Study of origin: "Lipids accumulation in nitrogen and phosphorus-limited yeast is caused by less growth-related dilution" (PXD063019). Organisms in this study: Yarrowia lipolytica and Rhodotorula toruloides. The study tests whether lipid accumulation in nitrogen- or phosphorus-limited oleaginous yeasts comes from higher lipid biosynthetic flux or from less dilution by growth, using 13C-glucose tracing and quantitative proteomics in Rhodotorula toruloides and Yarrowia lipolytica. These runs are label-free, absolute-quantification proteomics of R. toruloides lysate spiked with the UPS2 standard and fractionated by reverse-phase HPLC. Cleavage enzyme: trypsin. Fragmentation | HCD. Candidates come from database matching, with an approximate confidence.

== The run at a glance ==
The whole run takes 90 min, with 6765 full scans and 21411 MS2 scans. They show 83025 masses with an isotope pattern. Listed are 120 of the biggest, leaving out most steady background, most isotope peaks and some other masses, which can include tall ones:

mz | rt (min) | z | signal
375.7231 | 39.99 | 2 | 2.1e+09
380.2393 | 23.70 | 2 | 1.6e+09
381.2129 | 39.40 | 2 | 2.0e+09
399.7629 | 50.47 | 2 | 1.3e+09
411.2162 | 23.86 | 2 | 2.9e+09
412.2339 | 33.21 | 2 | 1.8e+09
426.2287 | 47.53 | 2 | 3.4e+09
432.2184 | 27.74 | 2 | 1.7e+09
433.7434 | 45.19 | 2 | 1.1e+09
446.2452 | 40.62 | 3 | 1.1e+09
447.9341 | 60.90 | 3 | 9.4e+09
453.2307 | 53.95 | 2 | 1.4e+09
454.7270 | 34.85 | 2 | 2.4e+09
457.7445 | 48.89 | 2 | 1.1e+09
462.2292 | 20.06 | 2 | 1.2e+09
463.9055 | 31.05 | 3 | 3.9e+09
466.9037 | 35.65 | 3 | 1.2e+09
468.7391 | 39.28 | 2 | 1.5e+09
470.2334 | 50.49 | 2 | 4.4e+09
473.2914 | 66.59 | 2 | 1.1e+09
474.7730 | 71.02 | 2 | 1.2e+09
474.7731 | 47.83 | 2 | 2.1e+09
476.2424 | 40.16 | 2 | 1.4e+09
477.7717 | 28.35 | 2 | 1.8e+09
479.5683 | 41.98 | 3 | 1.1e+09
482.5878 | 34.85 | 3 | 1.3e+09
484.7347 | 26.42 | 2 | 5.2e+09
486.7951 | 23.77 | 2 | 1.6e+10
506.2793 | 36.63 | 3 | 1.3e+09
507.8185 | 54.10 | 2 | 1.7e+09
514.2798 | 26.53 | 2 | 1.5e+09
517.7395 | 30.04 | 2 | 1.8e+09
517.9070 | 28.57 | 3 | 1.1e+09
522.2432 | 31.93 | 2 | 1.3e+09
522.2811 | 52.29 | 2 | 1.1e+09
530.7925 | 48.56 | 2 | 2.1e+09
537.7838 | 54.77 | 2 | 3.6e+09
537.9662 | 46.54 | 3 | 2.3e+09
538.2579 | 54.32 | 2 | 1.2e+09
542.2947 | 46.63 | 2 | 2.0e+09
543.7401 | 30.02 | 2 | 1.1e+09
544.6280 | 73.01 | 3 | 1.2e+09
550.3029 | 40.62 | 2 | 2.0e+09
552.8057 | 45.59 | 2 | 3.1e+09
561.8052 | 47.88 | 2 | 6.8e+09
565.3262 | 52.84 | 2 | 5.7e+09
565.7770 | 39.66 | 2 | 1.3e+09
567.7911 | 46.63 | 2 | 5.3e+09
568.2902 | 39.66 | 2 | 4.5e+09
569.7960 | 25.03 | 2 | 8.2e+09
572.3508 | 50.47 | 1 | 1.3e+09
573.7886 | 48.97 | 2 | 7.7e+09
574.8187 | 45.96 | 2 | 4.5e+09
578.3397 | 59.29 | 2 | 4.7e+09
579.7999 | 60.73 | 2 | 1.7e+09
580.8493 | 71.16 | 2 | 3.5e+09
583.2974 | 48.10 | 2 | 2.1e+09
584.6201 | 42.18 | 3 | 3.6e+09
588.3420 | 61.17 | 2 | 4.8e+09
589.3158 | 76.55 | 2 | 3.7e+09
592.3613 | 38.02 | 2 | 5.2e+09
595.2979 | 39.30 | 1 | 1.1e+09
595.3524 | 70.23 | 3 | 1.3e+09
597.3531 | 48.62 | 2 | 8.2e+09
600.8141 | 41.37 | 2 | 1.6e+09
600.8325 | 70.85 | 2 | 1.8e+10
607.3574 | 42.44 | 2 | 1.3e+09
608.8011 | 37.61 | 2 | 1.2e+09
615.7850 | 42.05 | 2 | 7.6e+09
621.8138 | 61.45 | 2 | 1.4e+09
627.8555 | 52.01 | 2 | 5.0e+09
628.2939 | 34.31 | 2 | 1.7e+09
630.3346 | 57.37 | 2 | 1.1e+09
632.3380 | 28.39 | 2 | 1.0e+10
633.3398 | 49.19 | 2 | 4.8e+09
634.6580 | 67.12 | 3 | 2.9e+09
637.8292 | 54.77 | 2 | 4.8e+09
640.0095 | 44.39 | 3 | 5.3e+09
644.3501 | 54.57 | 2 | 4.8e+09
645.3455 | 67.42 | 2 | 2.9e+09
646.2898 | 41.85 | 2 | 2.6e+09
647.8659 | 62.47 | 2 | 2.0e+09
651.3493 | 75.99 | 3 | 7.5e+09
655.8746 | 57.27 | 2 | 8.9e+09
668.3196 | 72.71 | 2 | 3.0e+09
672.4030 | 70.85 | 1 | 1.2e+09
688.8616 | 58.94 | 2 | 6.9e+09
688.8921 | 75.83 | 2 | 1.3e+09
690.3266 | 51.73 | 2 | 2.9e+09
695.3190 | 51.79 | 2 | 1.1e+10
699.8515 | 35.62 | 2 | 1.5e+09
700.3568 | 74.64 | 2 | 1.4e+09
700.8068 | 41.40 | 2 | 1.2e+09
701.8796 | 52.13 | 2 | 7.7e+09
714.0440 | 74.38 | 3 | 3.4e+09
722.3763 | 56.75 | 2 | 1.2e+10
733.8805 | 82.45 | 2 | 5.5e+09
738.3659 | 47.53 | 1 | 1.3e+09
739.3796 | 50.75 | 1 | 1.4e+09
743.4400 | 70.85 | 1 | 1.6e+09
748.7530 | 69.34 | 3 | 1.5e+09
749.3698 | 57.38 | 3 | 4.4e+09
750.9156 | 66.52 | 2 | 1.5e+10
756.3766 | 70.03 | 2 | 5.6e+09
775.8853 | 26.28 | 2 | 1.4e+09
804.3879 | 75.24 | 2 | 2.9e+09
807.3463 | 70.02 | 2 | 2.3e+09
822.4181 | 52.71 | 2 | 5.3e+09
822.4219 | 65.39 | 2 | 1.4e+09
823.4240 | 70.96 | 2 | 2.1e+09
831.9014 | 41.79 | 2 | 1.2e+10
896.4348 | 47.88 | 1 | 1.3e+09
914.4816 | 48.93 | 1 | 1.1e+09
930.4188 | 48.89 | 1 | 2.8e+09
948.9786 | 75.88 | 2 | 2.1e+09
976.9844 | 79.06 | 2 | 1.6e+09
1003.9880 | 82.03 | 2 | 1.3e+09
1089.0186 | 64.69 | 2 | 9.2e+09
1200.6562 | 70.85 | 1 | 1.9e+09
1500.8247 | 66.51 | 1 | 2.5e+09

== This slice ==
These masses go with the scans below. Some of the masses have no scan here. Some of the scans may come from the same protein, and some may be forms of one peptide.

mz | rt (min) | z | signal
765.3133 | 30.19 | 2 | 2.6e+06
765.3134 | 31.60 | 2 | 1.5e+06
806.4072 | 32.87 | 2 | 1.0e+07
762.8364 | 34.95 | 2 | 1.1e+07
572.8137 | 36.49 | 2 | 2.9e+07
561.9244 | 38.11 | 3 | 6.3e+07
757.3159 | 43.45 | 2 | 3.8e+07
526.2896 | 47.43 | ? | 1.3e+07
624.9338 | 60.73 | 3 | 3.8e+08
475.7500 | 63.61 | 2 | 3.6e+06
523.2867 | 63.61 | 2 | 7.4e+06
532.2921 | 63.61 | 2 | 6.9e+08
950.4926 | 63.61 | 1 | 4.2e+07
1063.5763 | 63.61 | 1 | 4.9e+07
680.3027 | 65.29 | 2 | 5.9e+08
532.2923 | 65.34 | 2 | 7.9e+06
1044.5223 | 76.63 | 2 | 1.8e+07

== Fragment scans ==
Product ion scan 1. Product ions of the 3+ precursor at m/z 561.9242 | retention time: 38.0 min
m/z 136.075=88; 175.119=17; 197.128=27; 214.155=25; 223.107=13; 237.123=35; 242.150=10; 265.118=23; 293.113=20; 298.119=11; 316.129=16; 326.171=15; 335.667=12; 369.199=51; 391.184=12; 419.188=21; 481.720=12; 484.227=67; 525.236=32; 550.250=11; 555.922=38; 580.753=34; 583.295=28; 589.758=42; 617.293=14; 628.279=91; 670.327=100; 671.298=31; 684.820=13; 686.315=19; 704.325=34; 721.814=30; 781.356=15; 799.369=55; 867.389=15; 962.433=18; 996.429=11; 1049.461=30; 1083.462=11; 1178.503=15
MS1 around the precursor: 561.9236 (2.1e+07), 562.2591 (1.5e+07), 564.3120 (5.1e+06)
Peak assignments: {"immonium Y": 136.075, "y1": 175.119, "a2": 214.155, "internal-TY-CO": 237.123, "b2": 242.150, "internal-TY": 265.118, "internal-YE": 293.113, "b3-NH3": 326.171, "y6^2": 335.667, "y3": 369.199, "y7-H2O^2": 391.184, "y8^2": 481.720, "y4": 484.227, "y9^2": 525.236, "p-H2O^3": 555.922, "y10-H2O^2": 580.753, "y5": 583.295, "y10^2": 589.758, "b5-H2O": 617.293, "y6": 670.327, "b6-H2O": 704.325, "y12^2": 721.814, "y7-H2O": 781.356, "y7": 799.369, "b7-H2O": 867.389, "y8": 962.433, "b8-H2O": 996.429, "y9": 1049.461, "b9-H2O": 1083.462, "y10": 1178.503}
Ranking:
  QLTYESYESVDGHR	99%
Source protein: BY PROTMAP: gi|472587278|gb|EMS24777.1| long-chain acyl-CoA synthetase [Rhodosporidium toruloides NP11] gi|647401205|emb|CDR47287.1| RHTO0S14e01618g1_1 [Rhodosporidium toruloides] (FGENESH: predicted gene_2.567, A0A0K3CA61)

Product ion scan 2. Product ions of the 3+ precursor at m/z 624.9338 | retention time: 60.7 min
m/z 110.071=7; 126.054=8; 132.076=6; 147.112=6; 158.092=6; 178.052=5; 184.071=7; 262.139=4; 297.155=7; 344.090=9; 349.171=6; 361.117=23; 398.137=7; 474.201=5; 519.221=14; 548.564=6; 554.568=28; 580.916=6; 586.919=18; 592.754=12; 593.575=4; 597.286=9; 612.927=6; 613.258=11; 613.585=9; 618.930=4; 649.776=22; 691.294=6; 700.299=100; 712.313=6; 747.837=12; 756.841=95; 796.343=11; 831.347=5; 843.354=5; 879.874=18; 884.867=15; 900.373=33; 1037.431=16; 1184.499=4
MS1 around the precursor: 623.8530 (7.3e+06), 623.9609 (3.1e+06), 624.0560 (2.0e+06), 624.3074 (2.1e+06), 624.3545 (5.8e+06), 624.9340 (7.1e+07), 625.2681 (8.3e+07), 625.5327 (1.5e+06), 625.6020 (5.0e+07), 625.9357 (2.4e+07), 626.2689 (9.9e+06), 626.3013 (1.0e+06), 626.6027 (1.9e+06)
Peak assignments: no ion series assigned
Ranking: none found

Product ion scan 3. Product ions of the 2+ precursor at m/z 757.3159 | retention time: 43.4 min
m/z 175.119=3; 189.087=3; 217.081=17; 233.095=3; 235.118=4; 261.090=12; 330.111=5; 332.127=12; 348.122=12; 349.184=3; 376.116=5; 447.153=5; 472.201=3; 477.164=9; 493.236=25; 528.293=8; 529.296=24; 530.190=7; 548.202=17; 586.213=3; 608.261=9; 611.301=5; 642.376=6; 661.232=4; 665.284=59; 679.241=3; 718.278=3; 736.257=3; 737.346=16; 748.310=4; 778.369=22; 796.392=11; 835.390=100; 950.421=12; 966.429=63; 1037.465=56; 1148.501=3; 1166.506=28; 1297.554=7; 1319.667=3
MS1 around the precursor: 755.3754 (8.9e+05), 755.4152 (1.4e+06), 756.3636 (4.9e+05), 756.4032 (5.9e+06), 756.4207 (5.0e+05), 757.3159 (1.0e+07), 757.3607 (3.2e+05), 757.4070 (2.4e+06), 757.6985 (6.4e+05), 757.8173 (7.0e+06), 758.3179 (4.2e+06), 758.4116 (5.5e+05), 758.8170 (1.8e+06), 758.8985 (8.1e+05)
Peak assignments: {"y1": 175.119, "a2": 189.087, "b2": 217.081, "internal-ME-CO": 233.095, "internal-ME": 261.090, "b3-H2O": 330.111, "internal-MEA": 332.127, "b3": 348.122, "y3": 349.184, "internal-DME": 376.116, "internal-DMEA": 447.153, "b4": 477.164, "y5": 493.236, "b5-H2O": 530.190, "b5": 548.202, "y6": 608.261, "b6-H2O": 661.232, "y7": 665.284, "b6": 679.241, "b7": 736.257, "p-H2O^2": 748.310, "y8": 778.369, "y9": 835.390, "y10": 966.429, "y11": 1037.465, "y12-H2O": 1148.501, "y12": 1166.506, "y13": 1297.554}
Ranking:
  TDMEAMGLGDGSSSR	99%
Source protein: Elongation factor 1 alpha-like protein (FGENESH: predicted gene_6.338, A0A0K3CGA3)

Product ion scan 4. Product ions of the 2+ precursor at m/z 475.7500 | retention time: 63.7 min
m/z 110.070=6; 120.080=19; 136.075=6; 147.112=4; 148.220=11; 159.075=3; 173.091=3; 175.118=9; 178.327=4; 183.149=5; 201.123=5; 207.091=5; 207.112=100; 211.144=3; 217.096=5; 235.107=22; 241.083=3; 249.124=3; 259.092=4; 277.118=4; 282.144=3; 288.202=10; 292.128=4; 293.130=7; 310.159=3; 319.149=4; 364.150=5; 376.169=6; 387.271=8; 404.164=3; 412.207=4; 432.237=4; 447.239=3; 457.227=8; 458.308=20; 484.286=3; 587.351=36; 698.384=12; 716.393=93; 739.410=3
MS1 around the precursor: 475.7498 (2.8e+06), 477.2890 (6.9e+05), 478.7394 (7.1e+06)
Peak assignments: {"immonium F": 120.080, "y1": 175.118, "a2": 207.112, "b2-H2O": 217.096, "b2": 235.107, "internal-EE-H2O": 241.083, "internal-FE-CO": 249.124, "internal-EE": 259.092, "internal-FE": 277.118, "y2": 288.202, "b3": 364.150, "y3": 387.271, "y7^2": 432.237, "y4": 458.308, "y5": 587.351, "y6-H2O": 698.384, "y6": 716.393}
Ranking:
  SFEEAVLR	99%
Source protein: threonine synthase (FGENESH: predicted gene_11.46, A0A0K3CJ45)

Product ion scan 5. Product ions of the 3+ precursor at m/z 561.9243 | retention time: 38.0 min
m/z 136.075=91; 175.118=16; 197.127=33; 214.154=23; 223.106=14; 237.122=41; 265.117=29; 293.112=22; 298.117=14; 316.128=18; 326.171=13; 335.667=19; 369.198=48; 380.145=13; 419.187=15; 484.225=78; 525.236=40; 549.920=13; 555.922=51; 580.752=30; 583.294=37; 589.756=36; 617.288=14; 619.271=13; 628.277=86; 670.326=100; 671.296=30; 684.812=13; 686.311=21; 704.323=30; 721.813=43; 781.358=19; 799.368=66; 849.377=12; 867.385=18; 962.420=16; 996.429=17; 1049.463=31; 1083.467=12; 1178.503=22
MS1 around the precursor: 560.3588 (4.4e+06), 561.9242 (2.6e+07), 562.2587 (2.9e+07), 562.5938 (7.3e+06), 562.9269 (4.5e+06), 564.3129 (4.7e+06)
The same precursor as scan 1 and at about the same time. Shared peaks include that scan's y6^2, y7, y8, y9, y9^2, y10, y10^2 and y12^2.
Peak assignments: {"immonium Y": 136.075, "y1": 175.118, "a2": 214.154, "internal-TY-CO": 237.122, "internal-TY": 265.117, "internal-YE": 293.112, "b3-NH3": 326.171, "y6^2": 335.667, "y3": 369.198, "internal-YES": 380.145, "y4": 484.225, "y9^2": 525.236, "p-H2O^3": 555.922, "y10-H2O^2": 580.752, "y5": 583.294, "y10^2": 589.756, "b5-H2O": 617.288, "y6": 670.326, "y11^2": 671.296, "b6-H2O": 704.323, "y12^2": 721.813, "y7-H2O": 781.358, "y7": 799.368, "b7-H2O": 867.385, "y8": 962.420, "b8-H2O": 996.429, "y9": 1049.463, "b9-H2O": 1083.467, "y10": 1178.503}
Ranking:
  QLTYESYESVDGHR	99%
Source protein: BY PROTMAP: gi|472587278|gb|EMS24777.1| long-chain acyl-CoA synthetase [Rhodosporidium toruloides NP11] gi|647401205|emb|CDR47287.1| RHTO0S14e01618g1_1 [Rhodosporidium toruloides] (FGENESH: predicted gene_2.567, A0A0K3CA61)

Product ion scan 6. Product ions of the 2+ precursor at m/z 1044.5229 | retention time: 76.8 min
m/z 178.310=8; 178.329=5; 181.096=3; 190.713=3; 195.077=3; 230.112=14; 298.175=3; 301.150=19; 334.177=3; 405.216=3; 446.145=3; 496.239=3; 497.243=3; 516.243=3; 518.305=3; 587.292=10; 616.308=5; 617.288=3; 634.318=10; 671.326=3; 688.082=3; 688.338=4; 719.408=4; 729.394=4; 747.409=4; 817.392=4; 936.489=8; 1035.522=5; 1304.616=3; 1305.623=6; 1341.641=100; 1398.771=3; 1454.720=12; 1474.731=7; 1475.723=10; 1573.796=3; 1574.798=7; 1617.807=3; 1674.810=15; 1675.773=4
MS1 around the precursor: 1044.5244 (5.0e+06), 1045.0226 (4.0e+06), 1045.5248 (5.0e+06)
Peak assignments: {"b2": 230.112, "b3": 301.150, "internal-IGY": 334.177, "internal-AIGY": 405.216, "y4": 587.292, "b6-H2O": 616.308, "b6-NH3": 617.288, "b6": 634.318, "y11^2": 671.326, "y5": 688.338, "a7": 719.408, "b7-H2O": 729.394, "b7": 747.409, "y6": 817.392, "p-H2O^2": 1035.522, "y11": 1341.641, "y12": 1454.720, "y13": 1617.807, "y14": 1674.810}
Ranking:
  TQAIGYIPAENIETPWER	99%
Source protein: FGENESH: predicted gene_1.494 protein (FGENESH: predicted gene_1.494, A0A0K3C729)

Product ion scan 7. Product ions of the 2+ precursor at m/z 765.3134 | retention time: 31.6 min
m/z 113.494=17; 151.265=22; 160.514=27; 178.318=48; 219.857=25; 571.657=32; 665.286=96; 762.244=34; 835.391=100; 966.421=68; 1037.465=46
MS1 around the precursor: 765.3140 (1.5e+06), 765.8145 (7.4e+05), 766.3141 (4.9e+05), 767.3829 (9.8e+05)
Compared with scan 3, this peptide measures about 15.99 Da heavier. The peaks in common include that scan's y7, y9, y10 and y11.
Peak assignments: {"y7": 665.286, "y9": 835.391, "y10": 966.421, "y11": 1037.465}
Ranking:
  TDM[Oxidation]EAMGLGDGSSSR	90%
Source protein: Elongation factor 1 alpha-like protein (FGENESH: predicted gene_6.338, A0A0K3CGA3)

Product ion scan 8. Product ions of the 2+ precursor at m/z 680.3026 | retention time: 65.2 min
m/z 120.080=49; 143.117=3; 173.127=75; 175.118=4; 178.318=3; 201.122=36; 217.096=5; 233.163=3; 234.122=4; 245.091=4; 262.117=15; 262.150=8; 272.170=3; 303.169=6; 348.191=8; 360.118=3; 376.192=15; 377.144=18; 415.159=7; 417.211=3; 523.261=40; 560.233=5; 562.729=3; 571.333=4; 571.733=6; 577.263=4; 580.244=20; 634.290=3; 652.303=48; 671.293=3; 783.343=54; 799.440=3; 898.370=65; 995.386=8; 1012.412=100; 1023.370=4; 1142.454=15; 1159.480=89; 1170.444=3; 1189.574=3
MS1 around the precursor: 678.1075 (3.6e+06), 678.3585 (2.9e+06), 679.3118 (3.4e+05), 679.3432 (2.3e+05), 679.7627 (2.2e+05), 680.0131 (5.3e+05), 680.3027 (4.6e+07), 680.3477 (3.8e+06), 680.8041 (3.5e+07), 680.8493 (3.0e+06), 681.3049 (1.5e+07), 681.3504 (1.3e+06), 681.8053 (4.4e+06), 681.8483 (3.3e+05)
Peak assignments: {"immonium F": 120.080, "a2": 173.127, "y1": 175.118, "b2": 201.122, "internal-FN-CO": 234.122, "internal-FN": 262.117, "y2": 262.150, "b3": 348.191, "y3": 376.192, "internal-FND": 377.144, "y4": 523.261, "b5-NH3": 560.233, "y9-NH3^2": 571.733, "b5": 577.263, "y9^2": 580.244, "y5-H2O": 634.290, "y5": 652.303, "p-H2O^2": 671.293, "y6": 783.343, "y7": 898.370, "y8-NH3": 995.386, "y8": 1012.412, "y9-NH3": 1142.454, "y9": 1159.480}
Ranking:
  SLFNDMEFNSR	99%
Source protein: threonine synthase (FGENESH: predicted gene_11.46, A0A0K3CJ45)

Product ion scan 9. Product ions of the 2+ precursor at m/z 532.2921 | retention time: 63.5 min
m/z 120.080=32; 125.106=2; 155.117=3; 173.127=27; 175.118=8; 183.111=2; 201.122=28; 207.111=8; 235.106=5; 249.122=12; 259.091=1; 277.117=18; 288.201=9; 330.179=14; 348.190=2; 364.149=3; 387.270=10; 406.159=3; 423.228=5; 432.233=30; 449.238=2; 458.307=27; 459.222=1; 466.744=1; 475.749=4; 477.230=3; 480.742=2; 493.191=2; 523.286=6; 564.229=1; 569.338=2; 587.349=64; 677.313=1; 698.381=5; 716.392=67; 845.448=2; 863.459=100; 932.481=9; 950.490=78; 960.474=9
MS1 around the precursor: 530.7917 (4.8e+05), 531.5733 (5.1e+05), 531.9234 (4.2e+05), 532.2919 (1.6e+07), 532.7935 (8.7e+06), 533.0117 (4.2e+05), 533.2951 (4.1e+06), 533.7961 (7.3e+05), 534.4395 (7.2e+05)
Against scan 4, the neutral mass is about 113.08 Da heavier. The two peak together, so the shorter may have broken off the longer in the ion source. Shared peaks include scan 4's y1, y2, y3, y4, y5, y6 and y7^2. Shifted by that mass: scan 4's b2 to 348.190 (b3 here), b3 to 477.230 (b4 here).
Peak assignments: {"immonium F": 120.080, "a2": 173.127, "y1": 175.118, "b2-H2O": 183.111, "b2": 201.122, "internal-SF-CO": 207.111, "internal-SF": 235.106, "internal-FE-CO": 249.122, "internal-EE": 259.091, "internal-FE": 277.117, "y2": 288.201, "b3-H2O": 330.179, "b3": 348.190, "internal-SFE": 364.149, "y3": 387.270, "internal-FEE": 406.159, "y7-H2O^2": 423.228, "y7^2": 432.233, "a4": 449.238, "y4": 458.307, "b4-H2O": 459.222, "y8-H2O^2": 466.744, "y8^2": 475.749, "b4": 477.230, "internal-SFEE": 493.191, "p-H2O^2": 523.286, "y5-H2O": 569.338, "y5": 587.349, "b6": 677.313, "y6-H2O": 698.381, "y6": 716.392, "y7-H2O": 845.448, "y7": 863.459, "y8-H2O": 932.481, "y8": 950.490}
Ranking:
  LSFEEAVLR	99%
Source protein: threonine synthase (FGENESH: predicted gene_11.46, A0A0K3CJ45)

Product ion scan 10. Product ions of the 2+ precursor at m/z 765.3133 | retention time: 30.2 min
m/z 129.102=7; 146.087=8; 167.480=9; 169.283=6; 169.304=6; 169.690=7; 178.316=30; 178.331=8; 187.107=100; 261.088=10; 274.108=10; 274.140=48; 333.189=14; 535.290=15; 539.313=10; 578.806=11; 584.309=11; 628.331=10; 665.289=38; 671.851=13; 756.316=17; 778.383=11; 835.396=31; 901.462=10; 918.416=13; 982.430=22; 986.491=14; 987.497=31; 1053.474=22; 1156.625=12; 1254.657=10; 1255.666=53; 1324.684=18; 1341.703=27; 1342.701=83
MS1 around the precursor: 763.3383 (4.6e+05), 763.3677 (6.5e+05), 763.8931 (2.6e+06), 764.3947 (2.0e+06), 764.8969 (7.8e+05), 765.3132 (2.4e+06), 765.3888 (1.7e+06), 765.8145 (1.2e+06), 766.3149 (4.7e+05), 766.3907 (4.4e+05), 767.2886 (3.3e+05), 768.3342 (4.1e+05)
Relative to scan 3, the neutral mass is about 15.99 Da heavier. Recurring here: scan 3's y7, y8 and y9. Shifted by that mass: that scan's y10 to 982.430, y11 to 1053.474.
Peak assignments: {"y7": 665.289, "p-H2O^2": 756.316, "y8": 778.383, "y9": 835.396, "y10": 982.430, "y11": 1053.474}
Ranking:
  TDMEAM[Oxidation]GLGDGSSSR	90%
Source protein: Elongation factor 1 alpha-like protein (FGENESH: predicted gene_6.338, A0A0K3CGA3)

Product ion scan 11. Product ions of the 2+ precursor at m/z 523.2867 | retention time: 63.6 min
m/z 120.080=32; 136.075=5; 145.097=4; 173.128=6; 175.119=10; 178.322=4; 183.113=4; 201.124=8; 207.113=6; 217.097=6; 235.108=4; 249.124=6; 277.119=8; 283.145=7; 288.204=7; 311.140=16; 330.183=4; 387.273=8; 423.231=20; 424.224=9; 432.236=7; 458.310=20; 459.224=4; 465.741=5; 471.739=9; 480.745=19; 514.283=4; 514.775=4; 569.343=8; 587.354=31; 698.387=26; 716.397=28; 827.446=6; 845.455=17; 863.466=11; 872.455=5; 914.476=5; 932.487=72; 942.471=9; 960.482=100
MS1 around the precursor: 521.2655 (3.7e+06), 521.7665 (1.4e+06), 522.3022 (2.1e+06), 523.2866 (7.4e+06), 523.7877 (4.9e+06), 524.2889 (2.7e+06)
Against scan 9, this peptide measures about 18.01 Da lighter. Recurring here: scan 9's b2, y1, y2, y3, y4 and y5. Shifted by that mass, divided by the ion's charge: scan 9's b4 to 459.224, y6 to 698.387, y7 to 845.455, y7^2 to 423.231, y8 to 932.487.
Peak assignments: {"immonium F": 120.080, "a2": 173.128, "y1": 175.119, "b2-H2O": 183.113, "b2": 201.124, "internal-SF-CO": 207.113, "internal-SF-H2O": 217.097, "internal-SF": 235.108, "y2": 288.204, "b3-H2O": 330.183, "y3": 387.273, "y7^2": 423.231, "y4": 458.310, "b4": 459.224, "p-H2O^2": 514.283, "p-NH3^2": 514.775, "y5-H2O": 569.343, "y5": 587.354, "y6": 698.387, "y7-H2O": 827.446, "y7": 845.455, "y8-H2O": 914.476, "y8": 932.487}
Ranking:
  LSFE[Dehydrated]EAVLR	65%
  LS[Dehydrated]FEEAVLR	15%
Localization is not certain.
Source protein: threonine synthase (FGENESH: predicted gene_11.46, A0A0K3CJ45), if the peptide is right

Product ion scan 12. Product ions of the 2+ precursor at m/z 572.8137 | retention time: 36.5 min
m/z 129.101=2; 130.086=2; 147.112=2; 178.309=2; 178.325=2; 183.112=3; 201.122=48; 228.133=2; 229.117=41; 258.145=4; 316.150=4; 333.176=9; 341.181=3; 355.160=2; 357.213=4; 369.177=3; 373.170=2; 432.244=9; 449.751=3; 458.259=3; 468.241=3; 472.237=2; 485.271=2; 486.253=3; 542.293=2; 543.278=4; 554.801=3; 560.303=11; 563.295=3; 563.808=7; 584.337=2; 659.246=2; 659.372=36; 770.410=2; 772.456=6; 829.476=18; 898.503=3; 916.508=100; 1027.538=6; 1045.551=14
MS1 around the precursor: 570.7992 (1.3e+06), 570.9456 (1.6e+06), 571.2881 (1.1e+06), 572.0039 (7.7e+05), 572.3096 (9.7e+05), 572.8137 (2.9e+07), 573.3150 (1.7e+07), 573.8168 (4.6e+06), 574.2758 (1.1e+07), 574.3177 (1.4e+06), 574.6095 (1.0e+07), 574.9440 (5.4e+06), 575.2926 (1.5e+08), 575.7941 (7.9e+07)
Peak assignments: {"y1-H2O": 129.101, "y1-NH3": 130.086, "y1": 147.112, "a2": 201.122, "internal-VQ": 228.133, "b2": 229.117, "y2-H2O": 258.145, "b3": 316.150, "y3": 333.176, "b4-H2O": 355.160, "internal-SGIV": 357.213, "b4": 373.170, "y4": 432.244, "y9-H2O^2": 449.751, "a5": 458.259, "b5-H2O": 468.241, "b5": 486.253, "y5-H2O": 542.293, "y5-NH3": 543.278, "y5": 560.303, "p-H2O^2": 563.808, "y6": 659.372, "y7": 772.456, "y8": 829.476, "y9-H2O": 898.503, "y9": 916.508, "y10-H2O": 1027.538, "y10": 1045.551}
Ranking:
  VESGIVQVGEK	99%
Source protein: Elongation factor 1 alpha-like protein (FGENESH: predicted gene_6.338, A0A0K3CGA3)

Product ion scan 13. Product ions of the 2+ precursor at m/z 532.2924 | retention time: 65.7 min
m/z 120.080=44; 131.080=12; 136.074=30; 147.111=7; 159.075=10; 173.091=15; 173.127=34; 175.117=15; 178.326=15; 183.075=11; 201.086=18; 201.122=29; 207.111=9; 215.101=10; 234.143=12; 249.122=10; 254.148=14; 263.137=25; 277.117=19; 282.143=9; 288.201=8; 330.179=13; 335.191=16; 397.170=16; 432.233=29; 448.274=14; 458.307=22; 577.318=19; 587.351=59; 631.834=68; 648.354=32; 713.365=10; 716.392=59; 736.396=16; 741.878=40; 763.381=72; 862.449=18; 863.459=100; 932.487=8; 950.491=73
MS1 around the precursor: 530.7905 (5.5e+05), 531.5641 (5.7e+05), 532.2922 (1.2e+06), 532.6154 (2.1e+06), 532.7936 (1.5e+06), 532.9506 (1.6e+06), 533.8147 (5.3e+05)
The same precursor as scan 9, but 2 min later. Shared peaks include scan 9's y1, y2, y4, y5, y6, y7, y7^2 and y8.
Peak assignments: {"immonium F": 120.080, "internal-EA-CO": 173.091, "a2": 173.127, "y1": 175.117, "internal-EA-H2O": 183.075, "internal-EA": 201.086, "b2": 201.122, "internal-FE-CO": 249.122, "internal-FE": 277.117, "y2": 288.201, "b3-H2O": 330.179, "y7^2": 432.233, "y4": 458.307, "y5": 587.351, "y6": 716.392, "y7": 863.459, "y8-H2O": 932.487, "y8": 950.491}
Ranking:
  LSFEEAVLR	99%
Source protein: threonine synthase (FGENESH: predicted gene_11.46, A0A0K3CJ45)

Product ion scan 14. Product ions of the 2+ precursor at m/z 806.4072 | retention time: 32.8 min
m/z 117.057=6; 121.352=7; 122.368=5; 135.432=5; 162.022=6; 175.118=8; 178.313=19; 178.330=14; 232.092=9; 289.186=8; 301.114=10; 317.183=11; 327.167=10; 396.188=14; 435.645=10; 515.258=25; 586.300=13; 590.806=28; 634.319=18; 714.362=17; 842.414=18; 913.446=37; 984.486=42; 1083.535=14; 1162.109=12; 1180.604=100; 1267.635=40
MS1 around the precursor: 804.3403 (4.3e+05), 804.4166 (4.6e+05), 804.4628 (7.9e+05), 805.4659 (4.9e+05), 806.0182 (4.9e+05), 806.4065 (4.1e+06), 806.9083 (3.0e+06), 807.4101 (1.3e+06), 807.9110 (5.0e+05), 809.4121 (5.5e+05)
Peak assignments: {"y1": 175.118, "b3": 232.092, "b4-H2O": 327.167, "y4": 515.258, "y5": 586.300, "y11^2": 590.806, "y12^2": 634.319, "y6": 714.362, "y7": 842.414, "y8": 913.446, "y9": 984.486, "y10": 1083.535, "y11": 1180.604, "y12": 1267.635}
Ranking:
  SGSISPVAAQQAPNER	99%
Source protein: FGENESH: predicted gene_1.494 protein (FGENESH: predicted gene_1.494, A0A0K3C729)

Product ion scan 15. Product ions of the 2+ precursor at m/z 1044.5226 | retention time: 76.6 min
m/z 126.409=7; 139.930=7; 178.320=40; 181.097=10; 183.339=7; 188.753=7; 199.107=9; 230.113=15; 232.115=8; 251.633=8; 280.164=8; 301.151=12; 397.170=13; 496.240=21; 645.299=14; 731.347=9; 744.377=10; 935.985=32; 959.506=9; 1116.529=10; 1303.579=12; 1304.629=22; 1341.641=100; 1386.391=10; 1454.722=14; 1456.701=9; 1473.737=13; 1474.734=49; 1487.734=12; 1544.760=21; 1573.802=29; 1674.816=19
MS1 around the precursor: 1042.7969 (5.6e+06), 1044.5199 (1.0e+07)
Same precursor as scan 6 and at about the same time. Recurring here: scan 6's b2, b3, y11, y12 and y14.
Peak assignments: {"b2": 230.113, "b3": 301.151, "y11": 1341.641, "y12": 1454.722, "y14": 1674.816}
Ranking:
  TQAIGYIPAENIETPWER	90%
Source protein: FGENESH: predicted gene_1.494 protein (FGENESH: predicted gene_1.494, A0A0K3C729)

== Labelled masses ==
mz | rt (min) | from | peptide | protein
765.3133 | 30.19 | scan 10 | TDMEAM[Oxidation]GLGDGSSSR | Elongation factor 1 alpha-like protein (A0A0K3CGA3)
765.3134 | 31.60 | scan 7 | TDM[Oxidation]EAMGLGDGSSSR | Elongation factor 1 alpha-like protein (A0A0K3CGA3)
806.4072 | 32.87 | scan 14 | SGSISPVAAQQAPNER | FGENESH: predicted gene_1.494 protein (A0A0K3C729)
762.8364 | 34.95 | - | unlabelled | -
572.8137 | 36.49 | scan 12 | VESGIVQVGEK | Elongation factor 1 alpha-like protein (A0A0K3CGA3)
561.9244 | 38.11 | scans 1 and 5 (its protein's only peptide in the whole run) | QLTYESYESVDGHR | BY PROTMAP: gi|472587278|gb|EMS24777.1| long-chain acyl-CoA synthetase [Rhodosporidium toruloides NP11] gi|647401205|emb|CDR47287.1| RHTO0S14e01618g1_1 [Rhodosporidium toruloides] (A0A0K3CA61) (rests on one peptide)
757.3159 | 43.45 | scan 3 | TDMEAMGLGDGSSSR | Elongation factor 1 alpha-like protein (A0A0K3CGA3)
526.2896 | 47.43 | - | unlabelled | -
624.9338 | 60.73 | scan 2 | unlabelled | -
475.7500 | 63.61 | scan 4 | SFEEAVLR | threonine synthase (A0A0K3CJ45)
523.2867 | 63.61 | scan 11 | LSFE[Dehydrated]EAVLR (uncertain) | threonine synthase (A0A0K3CJ45), if the peptide is right
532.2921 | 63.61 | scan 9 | LSFEEAVLR | threonine synthase (A0A0K3CJ45)
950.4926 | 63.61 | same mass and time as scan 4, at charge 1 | SFEEAVLR | threonine synthase (A0A0K3CJ45)
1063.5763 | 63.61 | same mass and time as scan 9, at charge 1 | LSFEEAVLR | threonine synthase (A0A0K3CJ45)
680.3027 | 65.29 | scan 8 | SLFNDMEFNSR | threonine synthase (A0A0K3CJ45)
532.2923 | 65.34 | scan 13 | LSFEEAVLR | threonine synthase (A0A0K3CJ45)
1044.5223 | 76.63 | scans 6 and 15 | TQAIGYIPAENIETPWER | FGENESH: predicted gene_1.494 protein (A0A0K3C729)

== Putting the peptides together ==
- Scans 3, 7, 10 and 12: 2 peptides of Elongation factor 1 alpha-like protein (FGENESH: predicted gene_6.338, A0A0K3CGA3). These scans cover residues 230-244 and 531-541 of its 714 residues.
- Scans 4, 8, 9 and 13: 3 peptides of threonine synthase (FGENESH: predicted gene_11.46, A0A0K3CJ45). These scans cover residues 16-24 and 215-225 of its 642 residues. Scan 11 may belong here too.
- Scans 6, 14 and 15: 2 peptides of FGENESH: predicted gene_1.494 protein (FGENESH: predicted gene_1.494, A0A0K3C729). These scans cover residues 212-229 and 769-784 of its 2698 residues.